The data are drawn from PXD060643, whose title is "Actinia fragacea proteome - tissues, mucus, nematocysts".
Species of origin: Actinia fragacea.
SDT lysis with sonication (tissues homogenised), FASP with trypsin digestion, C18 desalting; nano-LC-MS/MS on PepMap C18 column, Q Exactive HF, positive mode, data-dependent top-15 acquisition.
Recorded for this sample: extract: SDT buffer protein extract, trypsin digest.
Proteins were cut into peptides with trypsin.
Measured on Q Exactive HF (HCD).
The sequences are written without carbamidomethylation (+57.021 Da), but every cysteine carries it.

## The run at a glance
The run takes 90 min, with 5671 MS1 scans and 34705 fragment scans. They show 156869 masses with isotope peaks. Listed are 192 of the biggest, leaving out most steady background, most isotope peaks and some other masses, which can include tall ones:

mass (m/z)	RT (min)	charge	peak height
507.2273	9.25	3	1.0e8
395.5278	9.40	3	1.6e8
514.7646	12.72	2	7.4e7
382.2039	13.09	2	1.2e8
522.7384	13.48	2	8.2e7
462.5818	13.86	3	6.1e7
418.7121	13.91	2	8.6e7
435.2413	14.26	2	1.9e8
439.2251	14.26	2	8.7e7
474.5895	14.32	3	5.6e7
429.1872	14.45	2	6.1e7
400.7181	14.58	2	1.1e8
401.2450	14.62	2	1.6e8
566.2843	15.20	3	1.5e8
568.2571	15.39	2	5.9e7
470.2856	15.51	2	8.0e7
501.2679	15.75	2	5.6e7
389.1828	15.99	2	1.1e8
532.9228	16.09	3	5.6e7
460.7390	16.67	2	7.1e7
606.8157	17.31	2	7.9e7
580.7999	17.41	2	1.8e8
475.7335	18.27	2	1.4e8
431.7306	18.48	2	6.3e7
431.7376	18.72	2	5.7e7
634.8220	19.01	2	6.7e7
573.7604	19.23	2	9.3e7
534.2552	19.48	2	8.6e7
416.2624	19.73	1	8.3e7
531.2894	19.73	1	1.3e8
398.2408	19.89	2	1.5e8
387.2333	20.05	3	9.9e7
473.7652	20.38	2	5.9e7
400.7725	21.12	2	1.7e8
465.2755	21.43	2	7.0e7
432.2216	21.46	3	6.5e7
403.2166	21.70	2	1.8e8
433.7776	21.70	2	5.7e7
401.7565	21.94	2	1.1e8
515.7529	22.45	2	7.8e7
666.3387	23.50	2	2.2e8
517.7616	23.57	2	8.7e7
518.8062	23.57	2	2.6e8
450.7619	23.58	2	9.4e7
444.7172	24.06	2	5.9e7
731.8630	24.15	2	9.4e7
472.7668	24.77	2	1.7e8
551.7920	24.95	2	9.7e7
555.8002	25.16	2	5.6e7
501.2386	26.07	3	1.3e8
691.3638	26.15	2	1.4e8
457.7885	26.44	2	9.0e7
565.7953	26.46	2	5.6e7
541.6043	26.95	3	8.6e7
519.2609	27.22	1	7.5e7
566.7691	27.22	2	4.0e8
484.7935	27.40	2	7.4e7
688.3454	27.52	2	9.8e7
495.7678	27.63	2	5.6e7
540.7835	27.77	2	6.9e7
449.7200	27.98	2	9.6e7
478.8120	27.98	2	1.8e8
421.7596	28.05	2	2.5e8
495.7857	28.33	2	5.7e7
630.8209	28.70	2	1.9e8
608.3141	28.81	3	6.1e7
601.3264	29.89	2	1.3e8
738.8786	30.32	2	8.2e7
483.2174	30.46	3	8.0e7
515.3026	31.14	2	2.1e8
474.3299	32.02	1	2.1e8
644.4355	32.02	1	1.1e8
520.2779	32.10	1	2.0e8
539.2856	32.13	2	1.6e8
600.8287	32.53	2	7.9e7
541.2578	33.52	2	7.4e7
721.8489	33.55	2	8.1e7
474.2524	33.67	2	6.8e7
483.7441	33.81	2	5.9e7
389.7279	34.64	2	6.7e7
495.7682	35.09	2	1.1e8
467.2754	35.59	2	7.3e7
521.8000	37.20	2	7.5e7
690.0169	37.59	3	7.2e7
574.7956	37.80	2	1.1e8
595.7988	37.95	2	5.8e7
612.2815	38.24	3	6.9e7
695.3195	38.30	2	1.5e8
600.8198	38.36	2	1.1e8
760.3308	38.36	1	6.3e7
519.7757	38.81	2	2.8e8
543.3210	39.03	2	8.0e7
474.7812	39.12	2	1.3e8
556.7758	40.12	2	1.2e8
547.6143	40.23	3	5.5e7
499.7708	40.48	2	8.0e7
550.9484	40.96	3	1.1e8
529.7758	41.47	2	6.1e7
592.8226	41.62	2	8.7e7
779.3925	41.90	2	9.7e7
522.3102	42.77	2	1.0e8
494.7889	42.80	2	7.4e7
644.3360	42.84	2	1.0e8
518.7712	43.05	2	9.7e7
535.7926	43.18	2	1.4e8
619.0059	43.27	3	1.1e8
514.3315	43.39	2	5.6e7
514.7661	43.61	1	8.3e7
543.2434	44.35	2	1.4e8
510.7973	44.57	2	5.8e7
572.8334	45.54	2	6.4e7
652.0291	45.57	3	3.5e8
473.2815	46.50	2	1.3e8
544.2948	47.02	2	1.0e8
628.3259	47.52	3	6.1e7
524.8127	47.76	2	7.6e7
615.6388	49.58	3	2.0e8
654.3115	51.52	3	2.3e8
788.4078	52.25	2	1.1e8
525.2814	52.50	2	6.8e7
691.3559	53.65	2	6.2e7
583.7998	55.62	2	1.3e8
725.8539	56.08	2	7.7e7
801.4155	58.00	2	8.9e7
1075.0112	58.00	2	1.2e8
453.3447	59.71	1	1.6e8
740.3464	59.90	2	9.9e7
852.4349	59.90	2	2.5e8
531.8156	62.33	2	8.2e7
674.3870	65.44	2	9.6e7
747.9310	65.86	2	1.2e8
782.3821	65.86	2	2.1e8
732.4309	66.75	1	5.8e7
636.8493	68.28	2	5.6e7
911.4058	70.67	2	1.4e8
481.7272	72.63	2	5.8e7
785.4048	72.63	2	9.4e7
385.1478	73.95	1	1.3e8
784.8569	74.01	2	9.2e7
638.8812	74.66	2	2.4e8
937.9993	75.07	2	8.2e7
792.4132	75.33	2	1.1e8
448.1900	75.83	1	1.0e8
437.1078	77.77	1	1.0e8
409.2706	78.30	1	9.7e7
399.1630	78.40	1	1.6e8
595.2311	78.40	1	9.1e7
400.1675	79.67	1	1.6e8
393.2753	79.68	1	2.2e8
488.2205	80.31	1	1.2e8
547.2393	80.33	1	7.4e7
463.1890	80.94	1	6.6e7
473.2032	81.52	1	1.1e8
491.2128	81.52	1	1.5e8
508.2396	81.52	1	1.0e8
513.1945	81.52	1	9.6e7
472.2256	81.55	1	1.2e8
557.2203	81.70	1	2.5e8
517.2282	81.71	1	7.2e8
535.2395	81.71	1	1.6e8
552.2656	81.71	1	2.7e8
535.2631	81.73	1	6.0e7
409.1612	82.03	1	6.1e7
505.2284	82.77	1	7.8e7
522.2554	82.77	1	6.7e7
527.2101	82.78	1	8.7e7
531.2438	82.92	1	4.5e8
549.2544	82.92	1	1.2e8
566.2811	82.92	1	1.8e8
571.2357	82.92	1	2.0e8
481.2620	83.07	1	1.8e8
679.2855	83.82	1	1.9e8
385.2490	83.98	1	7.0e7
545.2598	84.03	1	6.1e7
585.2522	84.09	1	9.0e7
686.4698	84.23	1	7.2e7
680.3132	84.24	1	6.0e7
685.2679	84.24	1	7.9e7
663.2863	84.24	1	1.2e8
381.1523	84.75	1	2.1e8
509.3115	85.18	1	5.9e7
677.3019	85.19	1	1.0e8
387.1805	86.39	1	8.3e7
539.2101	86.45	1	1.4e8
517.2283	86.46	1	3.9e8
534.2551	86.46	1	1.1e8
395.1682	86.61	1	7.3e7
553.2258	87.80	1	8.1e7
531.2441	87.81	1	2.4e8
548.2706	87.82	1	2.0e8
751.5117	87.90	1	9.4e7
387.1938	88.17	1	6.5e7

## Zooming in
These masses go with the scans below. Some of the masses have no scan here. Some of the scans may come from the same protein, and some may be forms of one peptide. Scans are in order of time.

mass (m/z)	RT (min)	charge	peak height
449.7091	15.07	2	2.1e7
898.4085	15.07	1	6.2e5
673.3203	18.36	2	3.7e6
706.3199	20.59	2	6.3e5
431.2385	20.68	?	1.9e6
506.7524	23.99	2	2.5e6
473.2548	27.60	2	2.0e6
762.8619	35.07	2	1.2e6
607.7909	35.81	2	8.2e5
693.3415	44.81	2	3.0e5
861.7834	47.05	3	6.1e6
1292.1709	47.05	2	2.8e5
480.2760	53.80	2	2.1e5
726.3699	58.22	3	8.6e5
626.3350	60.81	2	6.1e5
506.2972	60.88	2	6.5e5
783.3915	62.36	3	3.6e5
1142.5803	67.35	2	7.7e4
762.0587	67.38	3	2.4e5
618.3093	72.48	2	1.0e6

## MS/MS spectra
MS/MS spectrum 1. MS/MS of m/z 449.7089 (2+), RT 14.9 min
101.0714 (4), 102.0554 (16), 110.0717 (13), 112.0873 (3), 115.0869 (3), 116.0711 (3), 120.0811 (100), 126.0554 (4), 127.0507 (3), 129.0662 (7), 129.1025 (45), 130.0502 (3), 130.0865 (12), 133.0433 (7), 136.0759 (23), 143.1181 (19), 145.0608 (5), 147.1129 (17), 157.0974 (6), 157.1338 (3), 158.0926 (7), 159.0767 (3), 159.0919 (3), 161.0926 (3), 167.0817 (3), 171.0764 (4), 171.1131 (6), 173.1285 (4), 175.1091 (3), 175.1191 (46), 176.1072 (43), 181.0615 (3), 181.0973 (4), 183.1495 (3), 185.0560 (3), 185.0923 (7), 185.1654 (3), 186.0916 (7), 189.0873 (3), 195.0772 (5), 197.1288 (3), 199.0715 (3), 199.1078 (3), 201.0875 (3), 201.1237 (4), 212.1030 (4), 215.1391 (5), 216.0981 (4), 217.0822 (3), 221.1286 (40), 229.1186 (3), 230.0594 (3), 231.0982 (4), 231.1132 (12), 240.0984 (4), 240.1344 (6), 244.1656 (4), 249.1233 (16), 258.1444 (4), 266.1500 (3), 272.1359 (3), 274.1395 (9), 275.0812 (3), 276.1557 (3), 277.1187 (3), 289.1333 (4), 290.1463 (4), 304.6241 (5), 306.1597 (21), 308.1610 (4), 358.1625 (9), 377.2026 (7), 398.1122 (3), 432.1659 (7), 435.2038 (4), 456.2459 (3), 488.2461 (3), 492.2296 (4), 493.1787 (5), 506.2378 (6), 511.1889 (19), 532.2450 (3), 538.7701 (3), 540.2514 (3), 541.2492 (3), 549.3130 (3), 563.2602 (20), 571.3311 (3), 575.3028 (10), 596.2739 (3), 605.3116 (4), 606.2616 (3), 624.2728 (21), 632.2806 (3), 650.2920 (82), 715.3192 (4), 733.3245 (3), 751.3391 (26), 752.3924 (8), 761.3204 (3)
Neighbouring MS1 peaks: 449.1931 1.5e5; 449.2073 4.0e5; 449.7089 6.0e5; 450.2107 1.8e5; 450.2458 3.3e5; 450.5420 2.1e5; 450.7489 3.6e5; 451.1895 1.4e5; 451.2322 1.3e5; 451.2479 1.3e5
Suggested sequence: FTSGAEMR
Est. probability: 99%
Peaks accounted for: 101.0714 (GA-CO internal), 102.0554 (imm(E)), 112.0873 (imm(R-NH3)), 120.0811 (imm(F)), 127.0507 (SG-H2O internal), 129.0662 (GA internal), 145.0608 (SG internal), 158.0926 (y1-NH3+), 161.0926 (TS-CO internal), 171.0764 (TS-H2O internal), 175.1191 (y1+), 189.0873 (TS internal), 201.0875 (AE internal), 216.0981 (SGA internal), 221.1286 (a2+), 231.1132 (b2-H2O+), 249.1233 (b2+), 289.1333 (y2-NH3+), 306.1597 (y2+), 308.1610 (a3+), 435.2038 (y3+), 506.2378 (y4+), 563.2602 (y5+), 632.2806 (y6-H2O+), 650.2920 (y6+), 733.3245 (y7-H2O+), 751.3391 (y7+)

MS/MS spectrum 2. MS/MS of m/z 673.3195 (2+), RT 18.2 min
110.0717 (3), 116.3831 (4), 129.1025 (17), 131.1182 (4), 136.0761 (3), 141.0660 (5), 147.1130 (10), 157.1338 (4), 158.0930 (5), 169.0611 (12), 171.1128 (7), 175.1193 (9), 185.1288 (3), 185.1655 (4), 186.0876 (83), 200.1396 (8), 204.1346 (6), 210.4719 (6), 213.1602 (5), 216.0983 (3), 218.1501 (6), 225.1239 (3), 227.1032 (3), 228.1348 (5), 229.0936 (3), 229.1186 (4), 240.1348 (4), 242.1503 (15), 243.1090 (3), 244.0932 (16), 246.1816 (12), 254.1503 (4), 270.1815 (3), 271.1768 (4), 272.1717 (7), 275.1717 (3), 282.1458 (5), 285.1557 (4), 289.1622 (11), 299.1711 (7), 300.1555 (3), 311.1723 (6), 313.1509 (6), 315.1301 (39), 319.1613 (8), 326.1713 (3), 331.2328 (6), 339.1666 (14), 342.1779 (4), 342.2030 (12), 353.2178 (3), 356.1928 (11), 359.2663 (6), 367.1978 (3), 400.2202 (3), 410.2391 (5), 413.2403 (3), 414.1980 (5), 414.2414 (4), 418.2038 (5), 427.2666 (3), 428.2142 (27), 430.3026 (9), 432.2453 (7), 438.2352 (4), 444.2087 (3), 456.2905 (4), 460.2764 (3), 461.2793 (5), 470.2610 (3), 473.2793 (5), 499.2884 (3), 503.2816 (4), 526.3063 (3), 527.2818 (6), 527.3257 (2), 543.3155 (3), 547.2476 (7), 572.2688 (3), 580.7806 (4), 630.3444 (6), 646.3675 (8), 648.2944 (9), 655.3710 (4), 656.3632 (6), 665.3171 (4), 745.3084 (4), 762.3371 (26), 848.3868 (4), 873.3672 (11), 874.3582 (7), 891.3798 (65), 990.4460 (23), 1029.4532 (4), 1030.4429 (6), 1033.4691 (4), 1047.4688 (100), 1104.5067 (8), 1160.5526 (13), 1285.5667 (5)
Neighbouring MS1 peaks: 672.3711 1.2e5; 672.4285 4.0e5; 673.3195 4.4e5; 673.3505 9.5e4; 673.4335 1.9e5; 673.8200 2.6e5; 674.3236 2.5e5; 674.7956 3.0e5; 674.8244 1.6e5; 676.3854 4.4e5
Suggested sequence: ANIGVENTEENR
Est. probability: 99%
Peaks accounted for: 158.0930 (a2+), 169.0611 (b2-NH3+), 171.1128 (IG internal), 175.1193 (y1+), 186.0876 (b2+), 200.1396 (NI-CO internal), 216.0983 (NT internal), 228.1348 (NI internal), 229.1186 (VE internal), 244.0932 (EN internal), 270.1815 (IGV internal), 271.1768 (a3+), 282.1458 (b3-NH3+), 285.1557 (NIG internal), 289.1622 (y2+), 299.1711 (b3+), 339.1666 (b4-NH3+), 356.1928 (b4+), 418.2038 (y3+), 438.2352 (b5-NH3+), 444.2087 (VENT internal), 547.2476 (y4+), 572.2688 (y10-NH3++), 580.7806 (y10++), 648.2944 (y5+), 745.3084 (y6-NH3+), 762.3371 (y6+), 873.3672 (y7-H2O+), 874.3582 (y7-NH3+), 891.3798 (y7+), 990.4460 (y8+), 1029.4532 (y9-H2O+), 1030.4429 (y9-NH3+), 1047.4688 (y9+), 1160.5526 (y10+)

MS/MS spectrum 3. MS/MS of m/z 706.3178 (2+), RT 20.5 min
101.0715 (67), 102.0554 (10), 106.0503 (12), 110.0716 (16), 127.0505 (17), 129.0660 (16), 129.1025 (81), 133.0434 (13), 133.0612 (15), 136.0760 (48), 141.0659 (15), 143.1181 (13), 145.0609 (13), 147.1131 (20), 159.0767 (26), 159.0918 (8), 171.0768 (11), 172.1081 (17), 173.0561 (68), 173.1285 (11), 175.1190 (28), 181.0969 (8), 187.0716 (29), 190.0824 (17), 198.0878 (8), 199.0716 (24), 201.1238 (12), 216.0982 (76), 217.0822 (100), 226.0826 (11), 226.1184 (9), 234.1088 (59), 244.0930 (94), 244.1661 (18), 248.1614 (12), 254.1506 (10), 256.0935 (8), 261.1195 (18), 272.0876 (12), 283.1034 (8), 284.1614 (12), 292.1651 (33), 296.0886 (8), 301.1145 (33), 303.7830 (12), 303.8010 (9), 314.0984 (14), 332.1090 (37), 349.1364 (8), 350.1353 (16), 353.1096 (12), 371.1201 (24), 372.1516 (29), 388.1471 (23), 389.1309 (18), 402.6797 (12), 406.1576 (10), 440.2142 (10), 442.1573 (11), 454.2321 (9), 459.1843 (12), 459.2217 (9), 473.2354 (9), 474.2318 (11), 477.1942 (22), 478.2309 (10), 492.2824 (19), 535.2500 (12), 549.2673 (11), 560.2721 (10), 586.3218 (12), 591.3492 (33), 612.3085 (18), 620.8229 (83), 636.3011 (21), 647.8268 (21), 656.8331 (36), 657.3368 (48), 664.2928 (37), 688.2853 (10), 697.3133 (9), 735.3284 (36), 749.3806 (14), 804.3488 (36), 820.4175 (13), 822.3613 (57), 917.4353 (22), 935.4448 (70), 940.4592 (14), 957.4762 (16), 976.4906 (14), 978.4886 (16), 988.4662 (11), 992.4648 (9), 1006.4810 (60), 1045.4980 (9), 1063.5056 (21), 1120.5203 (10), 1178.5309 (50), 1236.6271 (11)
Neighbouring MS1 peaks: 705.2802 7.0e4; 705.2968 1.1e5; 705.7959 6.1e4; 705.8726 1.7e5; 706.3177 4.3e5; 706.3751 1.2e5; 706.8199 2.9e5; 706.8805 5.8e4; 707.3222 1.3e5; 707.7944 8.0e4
Suggested sequence: GEYKGEASLAGDQS
Est. probability: 99%
Peaks accounted for: 101.0715 (imm(Q)), 102.0554 (imm(E)), 106.0503 (y1+), 129.0660 (AG internal), 136.0760 (imm(Y)), 145.0609 (GD-CO internal), 159.0767 (a2+), 173.0561 (GD internal), 173.1285 (SL-CO internal), 187.0716 (b2+), 201.1238 (SL internal), 216.0982 (y2-H2O+), 217.0822 (y2-NH3+), 234.1088 (y2+), 244.0930 (DQ internal), 292.1651 (YK internal), 301.1145 (GDQ internal), 332.1090 (y3-NH3+), 349.1364 (y3+), 350.1353 (b3+), 372.1516 (AGDQ internal), 388.1471 (y4-H2O+), 389.1309 (y4-NH3+), 402.6797 (b8-H2O++), 406.1576 (y4+), 459.1843 (y5-H2O+), 459.2217 (b9-H2O++), 477.1942 (y5+), 478.2309 (b4+), 535.2500 (b5+), 636.3011 (a6+), 664.2928 (b6+), 697.3133 (prec-H2O++), 735.3284 (b7+), 804.3488 (b8-H2O+), 822.3613 (b8+), 917.4353 (b9-H2O+), 935.4448 (b9+), 978.4886 (a10+), 988.4662 (b10-H2O+), 1006.4810 (b10+), 1045.4980 (b11-H2O+), 1063.5056 (b11+), 1178.5309 (b12+)

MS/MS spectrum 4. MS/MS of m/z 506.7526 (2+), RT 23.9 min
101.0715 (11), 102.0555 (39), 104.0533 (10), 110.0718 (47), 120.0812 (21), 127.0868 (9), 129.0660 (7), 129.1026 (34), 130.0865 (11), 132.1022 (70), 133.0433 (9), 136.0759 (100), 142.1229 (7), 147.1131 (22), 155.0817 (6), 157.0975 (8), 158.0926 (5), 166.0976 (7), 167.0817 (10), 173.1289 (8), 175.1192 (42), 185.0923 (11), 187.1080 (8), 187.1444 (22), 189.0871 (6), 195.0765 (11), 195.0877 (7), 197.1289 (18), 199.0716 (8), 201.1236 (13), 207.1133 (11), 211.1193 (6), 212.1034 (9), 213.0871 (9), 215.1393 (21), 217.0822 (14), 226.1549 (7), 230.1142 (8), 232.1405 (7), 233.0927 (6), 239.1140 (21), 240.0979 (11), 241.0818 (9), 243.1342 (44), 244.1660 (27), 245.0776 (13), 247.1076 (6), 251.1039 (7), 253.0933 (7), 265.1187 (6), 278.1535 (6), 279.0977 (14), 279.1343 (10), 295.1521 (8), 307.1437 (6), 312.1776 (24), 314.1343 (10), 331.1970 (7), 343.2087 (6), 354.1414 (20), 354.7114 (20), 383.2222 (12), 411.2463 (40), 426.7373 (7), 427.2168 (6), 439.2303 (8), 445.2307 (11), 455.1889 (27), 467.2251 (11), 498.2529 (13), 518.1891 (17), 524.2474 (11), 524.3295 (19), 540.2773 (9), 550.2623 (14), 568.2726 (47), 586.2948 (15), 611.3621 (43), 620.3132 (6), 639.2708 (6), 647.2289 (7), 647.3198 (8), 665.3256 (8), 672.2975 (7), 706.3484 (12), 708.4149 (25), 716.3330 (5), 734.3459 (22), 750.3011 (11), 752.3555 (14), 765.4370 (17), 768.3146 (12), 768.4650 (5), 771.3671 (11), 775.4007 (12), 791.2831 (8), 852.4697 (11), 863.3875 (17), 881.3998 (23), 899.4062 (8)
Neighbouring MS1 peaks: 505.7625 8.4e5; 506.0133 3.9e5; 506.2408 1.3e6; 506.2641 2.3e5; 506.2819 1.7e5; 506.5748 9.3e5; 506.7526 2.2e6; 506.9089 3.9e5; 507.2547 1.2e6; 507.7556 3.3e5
Suggested sequence: ITDHTPSEL
Est. probability: 99%
Peaks accounted for: 102.0555 (imm(E)), 110.0718 (imm(H)), 132.1022 (y1+), 187.1444 (a2+), 197.1289 (b2-H2O+), 215.1393 (b2+), 243.1342 (y2-H2O+), 314.1343 (PSE internal), 354.1414 (TDH internal), 427.2168 (y4-H2O+), 439.2303 (a4+), 445.2307 (y4+), 455.1889 (TDHT internal), 467.2251 (b4+), 540.2773 (a5+), 550.2623 (b5-H2O+), 568.2726 (b5+), 647.3198 (b6-H2O+), 665.3256 (b6+), 734.3459 (b7-H2O+), 752.3555 (b7+), 863.3875 (b8-H2O+), 881.3998 (b8+), 899.4062 (y8+)

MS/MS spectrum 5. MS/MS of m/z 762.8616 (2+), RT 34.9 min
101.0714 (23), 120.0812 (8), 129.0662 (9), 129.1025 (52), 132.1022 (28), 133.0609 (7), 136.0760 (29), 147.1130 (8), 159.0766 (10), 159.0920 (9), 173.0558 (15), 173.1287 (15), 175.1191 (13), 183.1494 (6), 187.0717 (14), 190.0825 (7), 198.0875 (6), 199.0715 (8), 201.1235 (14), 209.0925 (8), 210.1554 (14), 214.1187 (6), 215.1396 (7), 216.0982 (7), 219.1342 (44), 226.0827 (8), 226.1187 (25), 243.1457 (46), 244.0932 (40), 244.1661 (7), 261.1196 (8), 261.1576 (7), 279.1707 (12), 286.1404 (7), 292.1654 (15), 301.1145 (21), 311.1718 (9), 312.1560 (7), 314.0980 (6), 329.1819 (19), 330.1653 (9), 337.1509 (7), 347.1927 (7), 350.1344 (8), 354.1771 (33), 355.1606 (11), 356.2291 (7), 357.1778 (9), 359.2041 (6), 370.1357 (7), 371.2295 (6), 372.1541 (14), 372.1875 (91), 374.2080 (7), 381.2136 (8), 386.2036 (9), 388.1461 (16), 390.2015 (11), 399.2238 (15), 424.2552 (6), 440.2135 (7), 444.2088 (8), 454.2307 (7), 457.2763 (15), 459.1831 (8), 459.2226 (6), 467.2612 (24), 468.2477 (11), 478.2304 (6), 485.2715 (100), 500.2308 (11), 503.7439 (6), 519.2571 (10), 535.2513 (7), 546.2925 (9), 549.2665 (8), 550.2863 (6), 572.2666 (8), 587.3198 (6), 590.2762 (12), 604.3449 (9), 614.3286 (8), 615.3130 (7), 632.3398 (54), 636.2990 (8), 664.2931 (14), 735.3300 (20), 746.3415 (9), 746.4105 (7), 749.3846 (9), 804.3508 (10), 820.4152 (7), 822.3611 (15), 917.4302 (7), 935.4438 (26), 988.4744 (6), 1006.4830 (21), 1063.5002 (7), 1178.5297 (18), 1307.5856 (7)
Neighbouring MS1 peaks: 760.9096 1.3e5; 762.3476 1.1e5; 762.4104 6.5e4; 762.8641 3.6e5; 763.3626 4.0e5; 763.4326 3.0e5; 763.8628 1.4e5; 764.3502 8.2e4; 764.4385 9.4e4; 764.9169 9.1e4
Compared with scan 3, this peptide measures about 113.09 Da heavier. Recurring here: that scan's b5+, b6+, b7+, b8+, b9+, b10+, b11+ and b12+. Moved by the same mass: scan 3's y1+ to 219.1342 (y2+ here), y2+ to 347.1927 (y3+ here), y5+ to 590.2762 (y6+ here).
Suggested sequence: GEYKGEASLAGDQSL
Est. probability: 99%
Peaks accounted for: 101.0714 (imm(Q)), 132.1022 (y1+), 136.0760 (imm(Y)), 159.0766 (a2+), 187.0717 (b2+), 201.1235 (y2-H2O+), 219.1342 (y2+), 244.0932 (AGD internal), 301.1145 (GDQ internal), 329.1819 (y3-H2O+), 330.1653 (y3-NH3+), 347.1927 (y3+), 350.1344 (b3+), 357.1778 (LAGD internal), 372.1541 (AGDQ internal), 386.2036 (KGEA internal), 388.1461 (GDQS internal), 444.2088 (y4-H2O+), 459.2226 (b9-H2O++), 478.2304 (b4+), 503.7439 (b10++), 535.2513 (b5+), 572.2666 (y6-H2O+), 590.2762 (y6+), 636.2990 (a6+), 664.2931 (b6+), 735.3300 (b7+), 804.3508 (b8-H2O+), 822.3611 (b8+), 917.4302 (b9-H2O+), 935.4438 (b9+), 988.4744 (b10-H2O+), 1006.4830 (b10+), 1063.5002 (b11+), 1178.5297 (b12+)

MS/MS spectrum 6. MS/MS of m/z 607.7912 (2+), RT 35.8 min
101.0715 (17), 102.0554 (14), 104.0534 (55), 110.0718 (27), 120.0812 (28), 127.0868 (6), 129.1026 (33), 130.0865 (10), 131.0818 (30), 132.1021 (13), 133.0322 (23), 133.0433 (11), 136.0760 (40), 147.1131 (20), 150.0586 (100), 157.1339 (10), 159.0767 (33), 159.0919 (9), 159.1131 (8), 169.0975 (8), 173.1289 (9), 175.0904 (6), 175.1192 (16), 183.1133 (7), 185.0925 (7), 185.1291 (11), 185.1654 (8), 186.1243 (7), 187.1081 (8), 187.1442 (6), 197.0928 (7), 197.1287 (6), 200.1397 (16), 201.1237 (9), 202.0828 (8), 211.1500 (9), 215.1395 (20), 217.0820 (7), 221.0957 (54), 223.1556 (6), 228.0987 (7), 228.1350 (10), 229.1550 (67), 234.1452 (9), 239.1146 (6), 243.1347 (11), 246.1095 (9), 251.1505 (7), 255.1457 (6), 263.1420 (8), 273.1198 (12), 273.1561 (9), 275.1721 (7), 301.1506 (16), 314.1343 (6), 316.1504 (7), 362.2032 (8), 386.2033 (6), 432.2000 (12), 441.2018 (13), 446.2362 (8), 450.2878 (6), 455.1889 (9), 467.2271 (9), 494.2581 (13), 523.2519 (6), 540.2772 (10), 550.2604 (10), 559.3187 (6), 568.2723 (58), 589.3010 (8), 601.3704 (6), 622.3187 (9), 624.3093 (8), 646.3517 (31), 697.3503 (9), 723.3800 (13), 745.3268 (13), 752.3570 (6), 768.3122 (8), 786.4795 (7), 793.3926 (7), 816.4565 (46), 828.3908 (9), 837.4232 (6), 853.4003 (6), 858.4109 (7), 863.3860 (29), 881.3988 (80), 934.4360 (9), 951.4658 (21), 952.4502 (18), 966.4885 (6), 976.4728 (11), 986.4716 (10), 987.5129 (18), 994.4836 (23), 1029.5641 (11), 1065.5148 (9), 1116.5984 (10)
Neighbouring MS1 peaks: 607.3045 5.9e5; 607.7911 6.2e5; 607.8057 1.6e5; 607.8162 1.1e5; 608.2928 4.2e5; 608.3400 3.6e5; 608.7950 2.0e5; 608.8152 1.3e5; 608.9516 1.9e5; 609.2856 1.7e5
Relative to scan 4, the neutral mass is about 202.08 Da heavier. The peaks in common include scan 4's b2+, b4+, b5+, b7+ and b8+.
Suggested sequence: ITDHTPSELAM
Est. probability: 99%
Peaks accounted for: 102.0554 (imm(E)), 104.0534 (imm(M)), 110.0718 (imm(H)), 150.0586 (y1+), 187.1442 (a2+), 197.1287 (b2-H2O+), 215.1395 (b2+), 221.0957 (y2+), 314.1343 (PSE internal), 432.2000 (b8-H2O++), 441.2018 (b8++), 455.1889 (TDHT internal), 467.2271 (b4+), 540.2772 (a5+), 550.2604 (y5+), 568.2723 (b5+), 752.3570 (b7+), 853.4003 (a8+), 863.3860 (b8-H2O+), 881.3988 (b8+), 966.4885 (a9+), 976.4728 (b9-H2O+), 994.4836 (b9+), 1065.5148 (b10+)

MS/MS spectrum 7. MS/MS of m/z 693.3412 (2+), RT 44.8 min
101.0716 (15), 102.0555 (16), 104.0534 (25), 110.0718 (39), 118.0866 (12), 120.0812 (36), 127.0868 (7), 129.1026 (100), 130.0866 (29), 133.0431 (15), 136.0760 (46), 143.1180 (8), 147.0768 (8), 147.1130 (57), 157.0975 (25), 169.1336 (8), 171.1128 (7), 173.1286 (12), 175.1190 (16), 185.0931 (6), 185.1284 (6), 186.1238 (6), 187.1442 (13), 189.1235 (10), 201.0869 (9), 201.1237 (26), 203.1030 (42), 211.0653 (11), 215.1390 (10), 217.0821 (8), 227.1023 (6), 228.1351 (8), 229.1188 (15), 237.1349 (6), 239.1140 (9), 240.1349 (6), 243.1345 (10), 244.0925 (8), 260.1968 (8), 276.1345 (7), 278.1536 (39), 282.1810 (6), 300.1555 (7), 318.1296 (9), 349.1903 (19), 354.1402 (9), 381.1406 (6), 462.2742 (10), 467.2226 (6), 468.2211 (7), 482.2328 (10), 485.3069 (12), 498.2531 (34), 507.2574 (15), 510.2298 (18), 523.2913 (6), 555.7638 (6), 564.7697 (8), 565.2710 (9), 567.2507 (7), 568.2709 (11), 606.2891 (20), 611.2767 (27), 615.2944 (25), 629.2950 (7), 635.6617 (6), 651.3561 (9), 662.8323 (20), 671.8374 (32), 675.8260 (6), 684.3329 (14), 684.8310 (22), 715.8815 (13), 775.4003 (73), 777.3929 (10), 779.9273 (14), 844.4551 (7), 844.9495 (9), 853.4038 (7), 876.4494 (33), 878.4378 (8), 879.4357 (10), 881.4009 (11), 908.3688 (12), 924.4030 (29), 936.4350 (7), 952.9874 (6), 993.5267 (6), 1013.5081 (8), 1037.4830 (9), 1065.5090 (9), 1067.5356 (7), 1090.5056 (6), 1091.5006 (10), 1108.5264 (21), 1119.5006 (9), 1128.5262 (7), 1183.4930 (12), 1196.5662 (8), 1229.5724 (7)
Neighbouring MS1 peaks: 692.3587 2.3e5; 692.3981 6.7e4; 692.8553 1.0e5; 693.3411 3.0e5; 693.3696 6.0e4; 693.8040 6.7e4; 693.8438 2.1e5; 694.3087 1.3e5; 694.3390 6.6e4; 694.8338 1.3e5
Suggested sequence: (carb)-ITDHTPSELAMK
Est. probability: 90%
Peaks accounted for: 102.0555 (imm(E)), 104.0534 (imm(M)), 110.0718 (imm(H)), 129.1026 (a1+), 130.0866 (y1-NH3+), 147.1130 (y1+), 157.0975 (b1+), 185.0931 (PS internal), 185.1284 (LA internal), 215.1390 (EL-CO internal), 217.0821 (TD internal), 239.1140 (HT internal), 240.1349 (b2-H2O+), 243.1345 (EL internal), 278.1536 (y2+), 349.1903 (y3+), 354.1402 (TDH internal), 462.2742 (y4+), 482.2328 (a4+), 498.2531 (y9-H2O++), 507.2574 (y9++), 510.2298 (b4+), 555.7638 (y10-H2O++), 564.7697 (y10++), 565.2710 (y10++ 13C), 606.2891 (y11-H2O++), 611.2767 (b5+), 615.2944 (y11++), 629.2950 (PSELAM internal), 684.3329 (prec-H2O++), 684.8310 (prec-NH3++), 775.4003 (y7+), 876.4494 (y8+), 924.4030 (b8+), 1013.5081 (y9+), 1037.4830 (b9+), 1090.5056 (b10-H2O+), 1108.5264 (b10+), 1128.5262 (y10+), 1229.5724 (y11+)

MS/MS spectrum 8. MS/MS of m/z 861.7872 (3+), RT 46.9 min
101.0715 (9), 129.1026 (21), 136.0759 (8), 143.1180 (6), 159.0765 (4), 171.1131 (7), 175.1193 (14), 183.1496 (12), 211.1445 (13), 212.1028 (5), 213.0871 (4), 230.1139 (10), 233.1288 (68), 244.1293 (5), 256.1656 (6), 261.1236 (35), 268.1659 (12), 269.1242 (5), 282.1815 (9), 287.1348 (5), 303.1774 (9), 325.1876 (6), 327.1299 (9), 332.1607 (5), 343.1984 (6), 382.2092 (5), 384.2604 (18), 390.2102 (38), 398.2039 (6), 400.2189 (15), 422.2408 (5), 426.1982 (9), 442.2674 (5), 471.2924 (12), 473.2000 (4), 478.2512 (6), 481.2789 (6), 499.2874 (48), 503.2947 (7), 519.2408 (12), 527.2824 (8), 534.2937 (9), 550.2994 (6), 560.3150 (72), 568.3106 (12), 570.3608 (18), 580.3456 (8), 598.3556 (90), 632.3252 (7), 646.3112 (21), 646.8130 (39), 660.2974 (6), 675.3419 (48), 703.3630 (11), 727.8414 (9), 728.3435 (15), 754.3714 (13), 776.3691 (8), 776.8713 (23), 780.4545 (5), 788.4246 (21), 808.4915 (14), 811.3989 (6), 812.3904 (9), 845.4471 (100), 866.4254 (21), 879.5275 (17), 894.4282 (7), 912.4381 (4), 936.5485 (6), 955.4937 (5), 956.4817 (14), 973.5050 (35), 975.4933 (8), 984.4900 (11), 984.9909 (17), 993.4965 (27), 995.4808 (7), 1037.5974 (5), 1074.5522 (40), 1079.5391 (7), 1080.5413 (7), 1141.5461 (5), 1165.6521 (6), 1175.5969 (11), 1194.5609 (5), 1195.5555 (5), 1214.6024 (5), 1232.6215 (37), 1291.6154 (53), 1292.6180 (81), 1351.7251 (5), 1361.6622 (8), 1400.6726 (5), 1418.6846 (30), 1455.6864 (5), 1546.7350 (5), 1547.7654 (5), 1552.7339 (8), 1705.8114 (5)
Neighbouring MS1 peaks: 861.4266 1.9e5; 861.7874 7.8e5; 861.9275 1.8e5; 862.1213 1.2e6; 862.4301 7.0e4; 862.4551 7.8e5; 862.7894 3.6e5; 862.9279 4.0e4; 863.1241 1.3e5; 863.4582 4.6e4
Suggested sequence: VDKGVVPLAGTQGEGTTQGLDGLSQR
Est. probability: 99%
Peaks accounted for: 101.0715 (imm(Q)), 143.1180 (GL-CO internal), 159.0765 (GT internal), 171.1131 (GL internal), 175.1193 (y1+), 183.1496 (PL-CO internal), 211.1445 (PL internal), 212.1028 (TQ-H2O internal), 230.1139 (TQ internal), 244.1293 (DK internal), 256.1656 (GVV internal), 269.1242 (GTQ-H2O internal), 282.1815 (PLA internal), 287.1348 (GTQ internal), 303.1774 (y2+), 325.1876 (b3-H2O+), 343.1984 (b3+), 382.2092 (b4-H2O+), 384.2604 (KGVV internal), 390.2102 (y3+), 400.2189 (b4+), 471.2924 (a5+), 478.2512 (y9-H2O++), 481.2789 (b5-H2O+), 499.2874 (b5+), 503.2947 (y4+), 560.3150 (y5+), 568.3106 (PLAGTQ internal), 570.3608 (a6+), 580.3456 (b6-H2O+), 598.3556 (b6+), 675.3419 (y6+), 788.4246 (y7+), 808.4915 (b8+), 845.4471 (y8+), 879.5275 (b9+), 936.5485 (b10+), 955.4937 (y9-H2O+), 956.4817 (y9-NH3+), 973.5050 (y9+), 984.4900 (y20-H2O++), 984.9909 (y20-NH3++), 993.4965 (y20++), 1037.5974 (b11+), 1074.5522 (y10+), 1165.6521 (b12+), 1175.5969 (y11+), 1214.6024 (y12-H2O+), 1232.6215 (y12+), 1351.7251 (b14+), 1361.6622 (y13+), 1400.6726 (y14-H2O+), 1418.6846 (y14+), 1546.7350 (y15+)

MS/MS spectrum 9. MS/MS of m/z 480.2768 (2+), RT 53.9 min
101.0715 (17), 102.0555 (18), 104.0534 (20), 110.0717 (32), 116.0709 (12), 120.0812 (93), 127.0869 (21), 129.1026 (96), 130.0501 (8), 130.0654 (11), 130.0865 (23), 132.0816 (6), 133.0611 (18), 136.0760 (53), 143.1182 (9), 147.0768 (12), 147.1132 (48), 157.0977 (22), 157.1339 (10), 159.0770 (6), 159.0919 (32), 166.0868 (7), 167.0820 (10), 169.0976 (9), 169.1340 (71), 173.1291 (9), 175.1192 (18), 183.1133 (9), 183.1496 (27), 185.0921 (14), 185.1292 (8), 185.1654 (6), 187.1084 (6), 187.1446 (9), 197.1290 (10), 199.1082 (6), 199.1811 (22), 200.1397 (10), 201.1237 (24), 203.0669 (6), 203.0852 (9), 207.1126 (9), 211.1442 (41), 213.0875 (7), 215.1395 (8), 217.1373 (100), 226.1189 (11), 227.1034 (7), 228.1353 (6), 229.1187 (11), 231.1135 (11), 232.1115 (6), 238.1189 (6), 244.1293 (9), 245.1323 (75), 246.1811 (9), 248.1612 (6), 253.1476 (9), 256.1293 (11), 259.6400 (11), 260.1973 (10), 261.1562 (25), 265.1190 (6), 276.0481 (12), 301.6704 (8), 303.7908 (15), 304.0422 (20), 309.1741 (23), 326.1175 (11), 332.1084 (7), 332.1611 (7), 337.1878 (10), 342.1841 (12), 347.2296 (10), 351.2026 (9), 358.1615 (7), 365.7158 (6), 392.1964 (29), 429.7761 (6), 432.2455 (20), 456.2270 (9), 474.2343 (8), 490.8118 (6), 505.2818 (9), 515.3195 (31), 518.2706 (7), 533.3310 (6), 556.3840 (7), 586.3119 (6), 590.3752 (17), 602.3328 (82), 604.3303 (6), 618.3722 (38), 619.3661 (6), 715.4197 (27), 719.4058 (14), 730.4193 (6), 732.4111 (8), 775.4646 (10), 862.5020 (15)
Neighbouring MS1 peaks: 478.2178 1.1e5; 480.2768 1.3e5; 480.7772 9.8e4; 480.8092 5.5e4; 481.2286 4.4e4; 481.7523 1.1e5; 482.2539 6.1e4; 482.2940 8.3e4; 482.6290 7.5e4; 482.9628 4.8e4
Suggested sequence: LMIPLMNK
Est. probability: 99%
Peaks accounted for: 104.0534 (imm(M)), 129.1026 (y1-H2O+), 130.0865 (y1-NH3+), 147.1132 (y1+), 217.1373 (a2+), 244.1293 (y2-NH3+), 245.1323 (b2+), 253.1476 (y4++), 261.1562 (y2+), 301.6704 (y5++), 342.1841 (MIP internal), 392.1964 (y3+), 456.2270 (PLMN internal), 505.2818 (y4+), 602.3328 (y5+), 715.4197 (y6+)

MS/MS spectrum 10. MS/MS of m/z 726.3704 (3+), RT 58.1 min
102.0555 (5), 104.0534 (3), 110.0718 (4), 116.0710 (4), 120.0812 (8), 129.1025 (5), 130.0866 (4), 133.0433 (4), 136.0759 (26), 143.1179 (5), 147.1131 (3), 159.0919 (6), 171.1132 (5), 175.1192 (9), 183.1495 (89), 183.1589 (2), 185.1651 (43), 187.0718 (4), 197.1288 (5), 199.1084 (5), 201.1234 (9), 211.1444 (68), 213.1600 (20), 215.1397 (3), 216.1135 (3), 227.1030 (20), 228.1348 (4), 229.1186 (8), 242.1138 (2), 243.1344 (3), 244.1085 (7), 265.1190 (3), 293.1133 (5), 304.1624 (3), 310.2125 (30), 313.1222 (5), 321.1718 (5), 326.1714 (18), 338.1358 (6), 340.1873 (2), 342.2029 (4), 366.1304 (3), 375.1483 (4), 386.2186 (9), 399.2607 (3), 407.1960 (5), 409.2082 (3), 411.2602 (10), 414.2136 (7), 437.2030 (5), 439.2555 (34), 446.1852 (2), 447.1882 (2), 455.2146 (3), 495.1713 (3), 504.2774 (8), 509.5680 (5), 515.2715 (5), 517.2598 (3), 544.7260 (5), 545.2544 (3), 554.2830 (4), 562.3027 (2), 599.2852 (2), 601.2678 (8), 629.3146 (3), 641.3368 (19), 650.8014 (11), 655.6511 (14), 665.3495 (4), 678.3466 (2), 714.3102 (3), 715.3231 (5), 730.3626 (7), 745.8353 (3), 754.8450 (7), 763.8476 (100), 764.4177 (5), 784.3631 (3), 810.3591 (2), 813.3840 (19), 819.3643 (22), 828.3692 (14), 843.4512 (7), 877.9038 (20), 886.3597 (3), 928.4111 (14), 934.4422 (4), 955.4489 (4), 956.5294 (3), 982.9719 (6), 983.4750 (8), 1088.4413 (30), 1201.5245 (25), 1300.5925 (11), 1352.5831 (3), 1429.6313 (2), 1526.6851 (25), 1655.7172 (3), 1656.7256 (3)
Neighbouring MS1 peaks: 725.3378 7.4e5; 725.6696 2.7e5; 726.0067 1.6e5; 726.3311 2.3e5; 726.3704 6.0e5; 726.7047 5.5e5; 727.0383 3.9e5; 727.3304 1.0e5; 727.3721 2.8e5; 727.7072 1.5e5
Suggested sequence: IVPIVEPEVLCDGDHSLER
Est. probability: 99%
Peaks accounted for: 102.0555 (imm(E)), 110.0718 (imm(H)), 133.0433 (imm(C(cam))), 175.1192 (y1+), 183.1495 (PI-CO internal), 185.1651 (a2+), 197.1288 (VP internal), 199.1084 (EP-CO internal), 201.1234 (SL internal), 211.1444 (PI internal), 213.1600 (b2+), 215.1397 (LE-CO internal), 227.1030 (EP internal), 229.1186 (VE internal), 243.1344 (LE internal), 304.1624 (y2+), 310.2125 (b3+), 321.1718 (y5++), 326.1714 (VEP internal), 342.2029 (IVE internal), 407.1960 (y7++), 439.2555 (PIVE internal), 455.2146 (VEPE internal), 504.2774 (y4+), 544.7260 (y9++), 599.2852 (PEVLC internal), 601.2678 (y10++), 641.3368 (y5+), 650.8014 (y11++), 655.6511 (y17+++), 665.3495 (PIVEPE internal), 714.3102 (PEVLCD internal), 715.3231 (y12++), 754.8450 (y13-H2O++), 763.8476 (y13++), 813.3840 (y7+), 819.3643 (y14-H2O++), 828.3692 (y14++), 877.9038 (y15++), 928.4111 (y8+), 934.4422 (y16++), 982.9719 (y17++), 983.4750 (y17++ 13C), 1088.4413 (y9+), 1201.5245 (y10+), 1300.5925 (y11+), 1429.6313 (y12+), 1526.6851 (y13+)

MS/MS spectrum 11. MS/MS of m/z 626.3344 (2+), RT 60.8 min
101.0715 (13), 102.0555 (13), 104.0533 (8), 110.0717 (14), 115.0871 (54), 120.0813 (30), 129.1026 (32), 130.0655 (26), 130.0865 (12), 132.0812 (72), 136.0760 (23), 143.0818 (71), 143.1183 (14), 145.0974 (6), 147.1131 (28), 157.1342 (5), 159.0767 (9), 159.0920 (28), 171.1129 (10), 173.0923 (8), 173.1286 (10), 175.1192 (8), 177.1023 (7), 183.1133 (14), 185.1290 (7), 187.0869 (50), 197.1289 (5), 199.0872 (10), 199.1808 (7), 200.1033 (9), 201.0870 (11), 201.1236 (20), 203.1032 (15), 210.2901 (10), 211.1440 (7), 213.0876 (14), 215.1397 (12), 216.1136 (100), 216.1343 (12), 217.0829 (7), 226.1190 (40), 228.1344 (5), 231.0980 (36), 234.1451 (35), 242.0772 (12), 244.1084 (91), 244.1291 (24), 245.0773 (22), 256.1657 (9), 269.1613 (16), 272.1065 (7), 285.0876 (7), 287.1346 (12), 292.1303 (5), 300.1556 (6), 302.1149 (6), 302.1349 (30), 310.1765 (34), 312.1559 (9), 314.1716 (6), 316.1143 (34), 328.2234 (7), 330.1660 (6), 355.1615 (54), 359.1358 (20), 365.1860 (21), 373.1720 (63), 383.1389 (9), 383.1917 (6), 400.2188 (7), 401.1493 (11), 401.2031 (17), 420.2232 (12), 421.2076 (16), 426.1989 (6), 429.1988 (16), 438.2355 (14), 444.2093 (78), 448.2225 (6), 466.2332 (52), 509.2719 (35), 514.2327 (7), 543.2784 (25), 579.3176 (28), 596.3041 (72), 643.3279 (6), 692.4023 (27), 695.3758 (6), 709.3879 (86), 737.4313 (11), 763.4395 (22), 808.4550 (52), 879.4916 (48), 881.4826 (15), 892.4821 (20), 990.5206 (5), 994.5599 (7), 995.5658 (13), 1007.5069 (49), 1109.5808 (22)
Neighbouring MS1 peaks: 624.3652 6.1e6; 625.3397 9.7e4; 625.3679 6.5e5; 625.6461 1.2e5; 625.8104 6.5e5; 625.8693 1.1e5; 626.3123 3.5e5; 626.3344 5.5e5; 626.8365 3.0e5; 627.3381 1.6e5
Suggested sequence: (carb)-VTEAVLSAQYK
Est. probability: 90%
Peaks accounted for: 101.0715 (imm(Q)), 102.0555 (imm(E)), 115.0871 (a1+), 129.1026 (y1-H2O+), 130.0865 (y1-NH3+), 136.0760 (imm(Y)), 143.0818 (b1+), 147.1131 (y1+), 216.1343 (a2+), 226.1190 (b2-H2O+), 244.1291 (b2+), 287.1346 (SAQ internal), 300.1556 (EAV internal), 302.1349 (TEA internal), 310.1765 (y2+), 355.1615 (b3-H2O+), 373.1720 (b3+), 400.2188 (LSAQ internal), 401.2031 (TEAV internal), 420.2232 (y3-H2O+), 421.2076 (y3-NH3+), 426.1989 (b4-H2O+), 438.2355 (y3+), 444.2093 (b4+), 509.2719 (y4+), 543.2784 (b5+), 596.3041 (y5+), 709.3879 (y6+), 808.4550 (y7+), 879.4916 (y8+), 990.5206 (y9-H2O+), 1109.5808 (y10+)

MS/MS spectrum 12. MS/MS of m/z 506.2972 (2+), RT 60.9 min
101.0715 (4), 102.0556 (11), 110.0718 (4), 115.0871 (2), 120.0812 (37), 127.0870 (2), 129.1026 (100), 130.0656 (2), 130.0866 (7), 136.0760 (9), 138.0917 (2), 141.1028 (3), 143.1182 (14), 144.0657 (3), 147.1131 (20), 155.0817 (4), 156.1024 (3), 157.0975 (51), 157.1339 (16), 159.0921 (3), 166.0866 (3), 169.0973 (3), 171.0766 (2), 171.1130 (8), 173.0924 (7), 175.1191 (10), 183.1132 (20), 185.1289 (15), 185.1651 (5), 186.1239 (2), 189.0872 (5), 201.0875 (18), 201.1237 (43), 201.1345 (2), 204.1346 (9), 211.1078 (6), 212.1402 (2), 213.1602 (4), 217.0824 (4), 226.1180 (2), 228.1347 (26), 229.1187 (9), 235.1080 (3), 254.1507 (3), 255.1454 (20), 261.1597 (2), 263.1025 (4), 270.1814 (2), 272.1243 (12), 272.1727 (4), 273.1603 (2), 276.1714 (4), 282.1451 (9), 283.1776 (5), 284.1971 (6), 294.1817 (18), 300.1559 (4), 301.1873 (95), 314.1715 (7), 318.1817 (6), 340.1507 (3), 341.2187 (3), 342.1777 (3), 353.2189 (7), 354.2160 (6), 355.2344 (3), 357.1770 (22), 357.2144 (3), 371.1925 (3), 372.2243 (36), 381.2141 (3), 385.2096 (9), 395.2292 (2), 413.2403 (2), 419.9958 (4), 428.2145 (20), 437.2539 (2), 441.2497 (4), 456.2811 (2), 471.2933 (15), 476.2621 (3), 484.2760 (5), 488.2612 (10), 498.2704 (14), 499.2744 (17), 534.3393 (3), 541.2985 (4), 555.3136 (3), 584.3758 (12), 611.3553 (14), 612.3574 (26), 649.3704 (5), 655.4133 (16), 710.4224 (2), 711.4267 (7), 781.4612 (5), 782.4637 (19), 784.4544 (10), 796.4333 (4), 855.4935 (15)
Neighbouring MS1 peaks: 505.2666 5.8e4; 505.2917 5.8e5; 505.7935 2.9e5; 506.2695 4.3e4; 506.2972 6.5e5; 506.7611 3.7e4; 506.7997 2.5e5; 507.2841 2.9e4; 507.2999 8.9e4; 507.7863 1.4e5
Suggested sequence: (carb)-IAEAIVAPGK
Est. probability: 90%
Peaks accounted for: 102.0556 (imm(E)), 127.0870 (PG-CO internal), 129.1026 (a1+), 130.0866 (y1-NH3+), 141.1028 (AP-CO internal), 143.1182 (VA-CO internal), 147.1131 (y1+), 155.0817 (PG internal), 157.0975 (b1+), 157.1339 (AI-CO internal), 169.0973 (AP internal), 171.1130 (VA internal), 173.0924 (AE-CO internal), 185.1289 (AI internal), 185.1651 (IV-CO internal), 186.1239 (y2-H2O+), 201.0875 (AE internal), 204.1346 (y2+), 213.1602 (IV internal), 226.1180 (APG internal), 228.1347 (b2+), 272.1243 (AEA internal), 283.1776 (y3-H2O+), 284.1971 (AIV internal), 301.1873 (y3+), 314.1715 (EAI internal), 354.2160 (y4-H2O+), 355.2344 (AIVA internal), 357.1770 (b3+), 372.2243 (y4+), 385.2096 (AEAI internal), 413.2403 (EAIV internal), 428.2145 (b4+), 471.2933 (y5+), 541.2985 (b5+), 584.3758 (y6+), 655.4133 (y7+), 784.4544 (y8+), 855.4935 (y9+)

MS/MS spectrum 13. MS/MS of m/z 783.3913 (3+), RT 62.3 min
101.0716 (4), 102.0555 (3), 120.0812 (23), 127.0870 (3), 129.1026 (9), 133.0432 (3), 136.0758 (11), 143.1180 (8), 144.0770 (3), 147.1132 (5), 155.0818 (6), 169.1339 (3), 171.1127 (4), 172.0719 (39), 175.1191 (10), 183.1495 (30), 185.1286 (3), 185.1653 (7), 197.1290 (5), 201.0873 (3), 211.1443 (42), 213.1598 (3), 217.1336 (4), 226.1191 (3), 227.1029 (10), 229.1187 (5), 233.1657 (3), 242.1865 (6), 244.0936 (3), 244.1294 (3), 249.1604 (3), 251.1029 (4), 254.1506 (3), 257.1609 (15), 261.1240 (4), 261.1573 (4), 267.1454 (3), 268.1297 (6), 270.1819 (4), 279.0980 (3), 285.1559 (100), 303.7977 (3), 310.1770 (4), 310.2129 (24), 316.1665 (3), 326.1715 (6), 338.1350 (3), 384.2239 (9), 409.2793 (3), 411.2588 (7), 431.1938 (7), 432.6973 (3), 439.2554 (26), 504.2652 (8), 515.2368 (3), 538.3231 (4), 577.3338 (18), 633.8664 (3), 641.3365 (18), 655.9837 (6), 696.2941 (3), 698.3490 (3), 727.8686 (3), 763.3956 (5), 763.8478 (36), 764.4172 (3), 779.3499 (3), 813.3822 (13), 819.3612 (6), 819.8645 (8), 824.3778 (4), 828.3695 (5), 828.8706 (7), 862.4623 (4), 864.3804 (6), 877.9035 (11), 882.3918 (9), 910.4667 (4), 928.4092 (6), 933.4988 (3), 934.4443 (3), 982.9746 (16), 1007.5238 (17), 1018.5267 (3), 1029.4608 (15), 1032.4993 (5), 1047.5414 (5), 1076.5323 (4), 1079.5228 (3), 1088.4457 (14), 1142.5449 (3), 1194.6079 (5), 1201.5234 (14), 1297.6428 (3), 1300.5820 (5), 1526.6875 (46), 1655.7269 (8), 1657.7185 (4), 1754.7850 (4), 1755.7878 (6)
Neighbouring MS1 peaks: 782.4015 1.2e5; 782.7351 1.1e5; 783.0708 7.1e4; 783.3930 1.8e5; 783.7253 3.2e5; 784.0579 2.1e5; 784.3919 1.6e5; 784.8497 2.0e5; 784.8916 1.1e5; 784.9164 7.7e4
Compared with scan 10, this peptide measures about 171.06 Da heavier. The peaks in common include that scan's y10+, y11+, y13+, y13++, y14++, y15++, y16++ and y17++. Moved by the same mass: scan 10's b2+ to 384.2239 (b4+ here).
Suggested sequence: NGIVPIVEPEVLCDGDHSLER
Est. probability: 99%
Peaks accounted for: 102.0555 (imm(E)), 133.0432 (imm(C(cam))), 143.1180 (GI-CO internal), 144.0770 (a2+), 169.1339 (VP-CO internal), 171.1127 (GI internal), 172.0719 (b2+), 175.1191 (y1+), 183.1495 (PI-CO internal), 185.1653 (IV-CO internal), 197.1290 (VP internal), 211.1443 (PI internal), 213.1598 (IV internal), 227.1029 (EP internal), 229.1187 (VE internal), 244.1294 (y4-NH3++), 257.1609 (a3+), 267.1454 (b3-H2O+), 268.1297 (b3-NH3+), 270.1819 (GIV internal), 285.1559 (b3+), 310.2129 (IVP internal), 326.1715 (VEP internal), 384.2239 (b4+), 409.2793 (VPIV internal), 439.2554 (PIVE internal), 577.3338 (b6-NH3+), 641.3365 (y5+), 763.8478 (y13++), 813.3822 (y7+), 819.3612 (y14-H2O++), 819.8645 (y14-NH3++), 828.3695 (y14++), 828.8706 (y14++ 13C), 877.9035 (y15++), 928.4092 (y8+), 934.4443 (y16++), 982.9746 (y17++), 1032.4993 (y18++), 1088.4457 (y9+), 1201.5234 (y10+), 1300.5820 (y11+), 1526.6875 (y13+), 1655.7269 (y14+), 1754.7850 (y15+), 1755.7878 (y15+ 13C)

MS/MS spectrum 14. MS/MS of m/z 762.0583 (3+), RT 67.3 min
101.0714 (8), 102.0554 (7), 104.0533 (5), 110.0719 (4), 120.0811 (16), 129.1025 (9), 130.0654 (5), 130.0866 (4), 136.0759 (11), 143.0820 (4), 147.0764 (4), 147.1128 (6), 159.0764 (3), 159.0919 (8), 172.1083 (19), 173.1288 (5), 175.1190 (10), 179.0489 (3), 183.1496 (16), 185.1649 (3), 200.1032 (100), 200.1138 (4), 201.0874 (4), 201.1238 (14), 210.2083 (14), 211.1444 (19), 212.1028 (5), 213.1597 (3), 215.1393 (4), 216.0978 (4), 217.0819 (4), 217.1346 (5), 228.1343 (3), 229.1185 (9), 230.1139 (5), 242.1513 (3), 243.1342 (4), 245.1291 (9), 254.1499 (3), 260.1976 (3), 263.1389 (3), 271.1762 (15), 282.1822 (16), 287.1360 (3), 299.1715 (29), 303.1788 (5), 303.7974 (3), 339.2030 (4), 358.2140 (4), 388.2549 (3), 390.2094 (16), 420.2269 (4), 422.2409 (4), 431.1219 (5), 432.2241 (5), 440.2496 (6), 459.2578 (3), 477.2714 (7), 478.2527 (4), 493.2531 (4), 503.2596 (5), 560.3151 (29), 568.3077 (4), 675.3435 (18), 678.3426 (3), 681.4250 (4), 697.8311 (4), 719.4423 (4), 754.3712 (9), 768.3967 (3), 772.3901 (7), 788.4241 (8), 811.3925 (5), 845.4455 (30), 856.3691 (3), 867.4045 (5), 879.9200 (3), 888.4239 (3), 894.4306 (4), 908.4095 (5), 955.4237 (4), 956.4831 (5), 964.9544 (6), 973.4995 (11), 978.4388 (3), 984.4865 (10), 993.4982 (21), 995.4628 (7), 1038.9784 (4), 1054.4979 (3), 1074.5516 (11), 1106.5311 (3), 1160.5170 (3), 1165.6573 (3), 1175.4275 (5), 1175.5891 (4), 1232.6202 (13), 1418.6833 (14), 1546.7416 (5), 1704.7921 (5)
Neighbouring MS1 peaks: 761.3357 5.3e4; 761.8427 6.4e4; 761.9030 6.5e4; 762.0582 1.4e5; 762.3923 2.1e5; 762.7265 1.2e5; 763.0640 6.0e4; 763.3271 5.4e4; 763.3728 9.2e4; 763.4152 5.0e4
Compared with scan 8, this peptide measures about 299.19 Da lighter. The peaks in common include that scan's y8+, y9+, y10+, y11+, y12+, y14+, y15+ and y20++. Moved by the same mass: that scan's b5+ to 200.1032 (b2+ here), b6+ to 299.1715 (b3+ here).
Suggested sequence: (carb)-GVVPLAGTQGEGTTQGLDGLSQR
Est. probability: 85%
Other contenders: anything else (15%)
Peaks accounted for: 101.0714 (imm(Q)), 102.0554 (imm(E)), 159.0764 (GT internal), 172.1083 (a2+), 173.1288 (LS-CO internal), 175.1190 (y1+), 183.1496 (PL-CO internal), 200.1032 (b2+), 201.1238 (LS internal), 211.1444 (PL internal), 212.1028 (TQ-H2O internal), 216.0978 (SQ internal), 229.1185 (LD internal), 230.1139 (TQ internal), 242.1513 (LAG internal), 271.1762 (a3+), 282.1822 (PLA internal), 287.1360 (GTQ internal), 299.1715 (b3+), 303.1788 (y2+), 339.2030 (PLAG internal), 390.2094 (y3+), 440.2496 (PLAGT internal), 478.2527 (y9-H2O++), 560.3151 (y5+), 568.3077 (PLAGTQ internal), 675.3435 (y6+), 788.4241 (y7+), 845.4455 (y8+), 879.9200 (y18-NH3++), 888.4239 (y18++), 956.4831 (y9-NH3+), 973.4995 (y9+), 984.4865 (y20-H2O++), 993.4982 (y20++), 1074.5516 (y10+), 1175.5891 (y11+), 1232.6202 (y12+), 1418.6833 (y14+), 1546.7416 (y15+), 1704.7921 (y17+)

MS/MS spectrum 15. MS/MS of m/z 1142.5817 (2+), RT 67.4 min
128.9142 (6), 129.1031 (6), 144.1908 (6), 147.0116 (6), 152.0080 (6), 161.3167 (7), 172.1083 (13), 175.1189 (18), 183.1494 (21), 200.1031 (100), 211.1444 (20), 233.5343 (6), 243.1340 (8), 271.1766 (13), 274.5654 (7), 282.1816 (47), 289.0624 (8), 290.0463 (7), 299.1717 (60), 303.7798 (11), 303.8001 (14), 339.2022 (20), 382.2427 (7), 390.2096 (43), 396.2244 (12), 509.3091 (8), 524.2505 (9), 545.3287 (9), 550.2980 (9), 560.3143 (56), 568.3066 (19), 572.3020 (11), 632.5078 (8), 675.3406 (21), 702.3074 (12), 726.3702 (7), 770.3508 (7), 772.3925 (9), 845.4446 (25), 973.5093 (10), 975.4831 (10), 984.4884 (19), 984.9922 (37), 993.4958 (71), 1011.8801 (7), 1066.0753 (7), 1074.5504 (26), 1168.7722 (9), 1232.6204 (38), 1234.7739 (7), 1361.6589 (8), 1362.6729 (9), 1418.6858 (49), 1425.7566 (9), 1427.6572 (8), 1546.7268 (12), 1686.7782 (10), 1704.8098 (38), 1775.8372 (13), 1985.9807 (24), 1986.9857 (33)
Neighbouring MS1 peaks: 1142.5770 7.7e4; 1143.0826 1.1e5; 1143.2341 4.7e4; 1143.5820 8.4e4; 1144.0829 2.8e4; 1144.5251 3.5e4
The same neutral mass as scan 14, in a different charge state and at about the same time. Recurring here: that scan's y8+, y9+, y10+, y12+, y14+, y15+, y17+ and y20++.
Suggested sequence: (carb)-GVVPLAGTQGEGTTQGLDGLSQR
Est. probability: 90%
Peaks accounted for: 172.1083 (a2+), 175.1189 (y1+), 183.1494 (PL-CO internal), 200.1031 (b2+), 211.1444 (PL internal), 271.1766 (a3+), 282.1816 (PLA internal), 299.1717 (b3+), 339.2022 (PLAG internal), 390.2096 (y3+), 396.2244 (b4+), 509.3091 (b5+), 560.3143 (y5+), 568.3066 (PLAGTQ internal), 675.3406 (y6+), 845.4446 (y8+), 973.5093 (y9+), 984.4884 (y20-H2O++), 984.9922 (y20-NH3++), 993.4958 (y20++), 1074.5504 (y10+), 1232.6204 (y12+), 1361.6589 (y13+), 1362.6729 (y13+ 13C), 1418.6858 (y14+), 1546.7268 (y15+), 1704.8098 (y17+), 1775.8372 (y18+), 1985.9807 (y20+), 1986.9857 (y20+ 13C)

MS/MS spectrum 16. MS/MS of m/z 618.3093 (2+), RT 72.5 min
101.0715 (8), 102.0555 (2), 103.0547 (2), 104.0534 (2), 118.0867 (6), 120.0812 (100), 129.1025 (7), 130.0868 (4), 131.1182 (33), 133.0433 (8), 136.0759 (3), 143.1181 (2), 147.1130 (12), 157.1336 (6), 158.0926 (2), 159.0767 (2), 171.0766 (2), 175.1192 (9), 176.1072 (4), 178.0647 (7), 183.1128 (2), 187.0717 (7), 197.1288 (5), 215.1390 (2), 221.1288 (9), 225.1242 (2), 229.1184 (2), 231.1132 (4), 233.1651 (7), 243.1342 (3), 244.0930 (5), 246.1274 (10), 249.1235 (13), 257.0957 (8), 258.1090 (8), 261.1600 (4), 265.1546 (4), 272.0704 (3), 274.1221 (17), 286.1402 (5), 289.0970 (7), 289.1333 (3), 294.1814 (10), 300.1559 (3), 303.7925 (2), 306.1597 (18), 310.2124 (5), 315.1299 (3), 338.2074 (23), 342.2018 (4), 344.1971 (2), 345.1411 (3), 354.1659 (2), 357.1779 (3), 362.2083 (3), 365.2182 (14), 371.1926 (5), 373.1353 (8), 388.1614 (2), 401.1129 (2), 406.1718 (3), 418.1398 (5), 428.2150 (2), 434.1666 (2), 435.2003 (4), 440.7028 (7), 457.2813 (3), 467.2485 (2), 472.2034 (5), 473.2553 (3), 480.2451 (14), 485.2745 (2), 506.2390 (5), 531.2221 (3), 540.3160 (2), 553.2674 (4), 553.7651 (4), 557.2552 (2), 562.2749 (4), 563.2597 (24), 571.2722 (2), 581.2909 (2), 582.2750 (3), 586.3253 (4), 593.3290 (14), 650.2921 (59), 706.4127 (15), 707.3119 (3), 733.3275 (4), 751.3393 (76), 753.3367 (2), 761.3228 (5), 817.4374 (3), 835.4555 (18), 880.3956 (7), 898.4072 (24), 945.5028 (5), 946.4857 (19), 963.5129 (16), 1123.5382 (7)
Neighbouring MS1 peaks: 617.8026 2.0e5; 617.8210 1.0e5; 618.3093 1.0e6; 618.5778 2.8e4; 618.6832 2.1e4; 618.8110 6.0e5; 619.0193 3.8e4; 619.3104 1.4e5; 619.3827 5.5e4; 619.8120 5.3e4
Relative to scan 1, this peptide measures about 337.20 Da heavier. The peaks in common include that scan's y1+, y2+, y3+, y4+, y5+, y6+ and y7+. Shifted by that mass: that scan's b2+ to 586.3253 (b5+ here).
Suggested sequence: (pyro)-QLLFTSGAEMR
Est. probability: 99%
Peaks accounted for: 101.0715 (imm(Q)), 102.0555 (imm(E)), 104.0534 (imm(M)), 120.0812 (imm(F)), 158.0926 (y1-NH3+), 175.1192 (y1+), 197.1288 (a2+), 221.1288 (FT-CO internal), 225.1242 (b2+), 231.1132 (FT-H2O internal), 233.1651 (LF-CO internal), 249.1235 (FT internal), 258.1090 (GAE internal), 261.1600 (LF internal), 289.1333 (y2-NH3+), 306.1597 (y2+), 310.2124 (a3+), 338.2074 (b3+), 344.1971 (LFT-H2O internal), 345.1411 (SGAE internal), 362.2083 (LFT internal), 435.2003 (y3+), 440.7028 (y8-H2O++), 457.2813 (a4+), 485.2745 (b4+), 506.2390 (y4+), 563.2597 (y5+), 586.3253 (b5+), 650.2921 (y6+), 733.3275 (y7-H2O+), 751.3393 (y7+), 880.3956 (y8-H2O+), 898.4072 (y8+)

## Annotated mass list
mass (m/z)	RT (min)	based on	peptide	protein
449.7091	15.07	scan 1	FTSGAEMR	Fructose-bisphosphate aldolase (A0A6P8H7K2)
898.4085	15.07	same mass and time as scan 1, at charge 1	FTSGAEMR	Fructose-bisphosphate aldolase (A0A6P8H7K2)
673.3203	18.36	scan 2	ANIGVENTEENR	Fructose-bisphosphate aldolase (A0A6P8H7K2)
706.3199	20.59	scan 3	GEYKGEASLAGDQS	Fructose-bisphosphate aldolase (A0A6P8H7K2)
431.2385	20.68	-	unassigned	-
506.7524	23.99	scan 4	ITDHTPSEL	Fructose-bisphosphate aldolase (A0A6P8H7K2)
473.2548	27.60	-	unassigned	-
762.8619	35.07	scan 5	GEYKGEASLAGDQSL	Fructose-bisphosphate aldolase (A0A6P8H7K2)
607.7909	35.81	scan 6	ITDHTPSELAM	Fructose-bisphosphate aldolase (A0A6P8H7K2)
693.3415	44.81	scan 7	(carb)-ITDHTPSELAMK	Fructose-bisphosphate aldolase (A0A6P8H7K2)
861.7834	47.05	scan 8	VDKGVVPLAGTQGEGTTQGLDGLSQR	Fructose-bisphosphate aldolase (A0A6P8H7K2)
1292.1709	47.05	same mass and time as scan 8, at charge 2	VDKGVVPLAGTQGEGTTQGLDGLSQR	Fructose-bisphosphate aldolase (A0A6P8H7K2)
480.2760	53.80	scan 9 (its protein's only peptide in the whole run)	LMIPLMNK	Cytochrome P450 3A2-like (A0A6P8H991) (rests on one peptide)
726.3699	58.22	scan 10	IVPIVEPEVLCDGDHSLER	Fructose-bisphosphate aldolase (A0A6P8H7K2)
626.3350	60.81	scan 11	(carb)-VTEAVLSAQYK	Fructose-bisphosphate aldolase (A0A6P8H7K2)
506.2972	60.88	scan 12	(carb)-IAEAIVAPGK	Fructose-bisphosphate aldolase (A0A6P8H7K2)
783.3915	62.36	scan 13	NGIVPIVEPEVLCDGDHSLER	Fructose-bisphosphate aldolase (A0A6P8H7K2)
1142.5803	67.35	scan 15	(carb)-GVVPLAGTQGEGTTQGLDGLSQR	Fructose-bisphosphate aldolase (A0A6P8H7K2)
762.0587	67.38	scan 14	(carb)-GVVPLAGTQGEGTTQGLDGLSQR	Fructose-bisphosphate aldolase (A0A6P8H7K2)
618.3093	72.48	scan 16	(pyro)-QLLFTSGAEMR	Fructose-bisphosphate aldolase (A0A6P8H7K2)

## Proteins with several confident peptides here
- Scans 1, 2, 3, 4, 5, 6, 7, 8, 10, 11, 12, 13, 14, 15 and 16: 14 peptides of Fructose-bisphosphate aldolase (LOC116288771, A0A6P8H7K2, Actinia tenebrosa). These scans cover residues 16-25, 42-53, 58-68, 106-131, 151-162, 178-198, 202-212 and 338-352 of its 359 residues.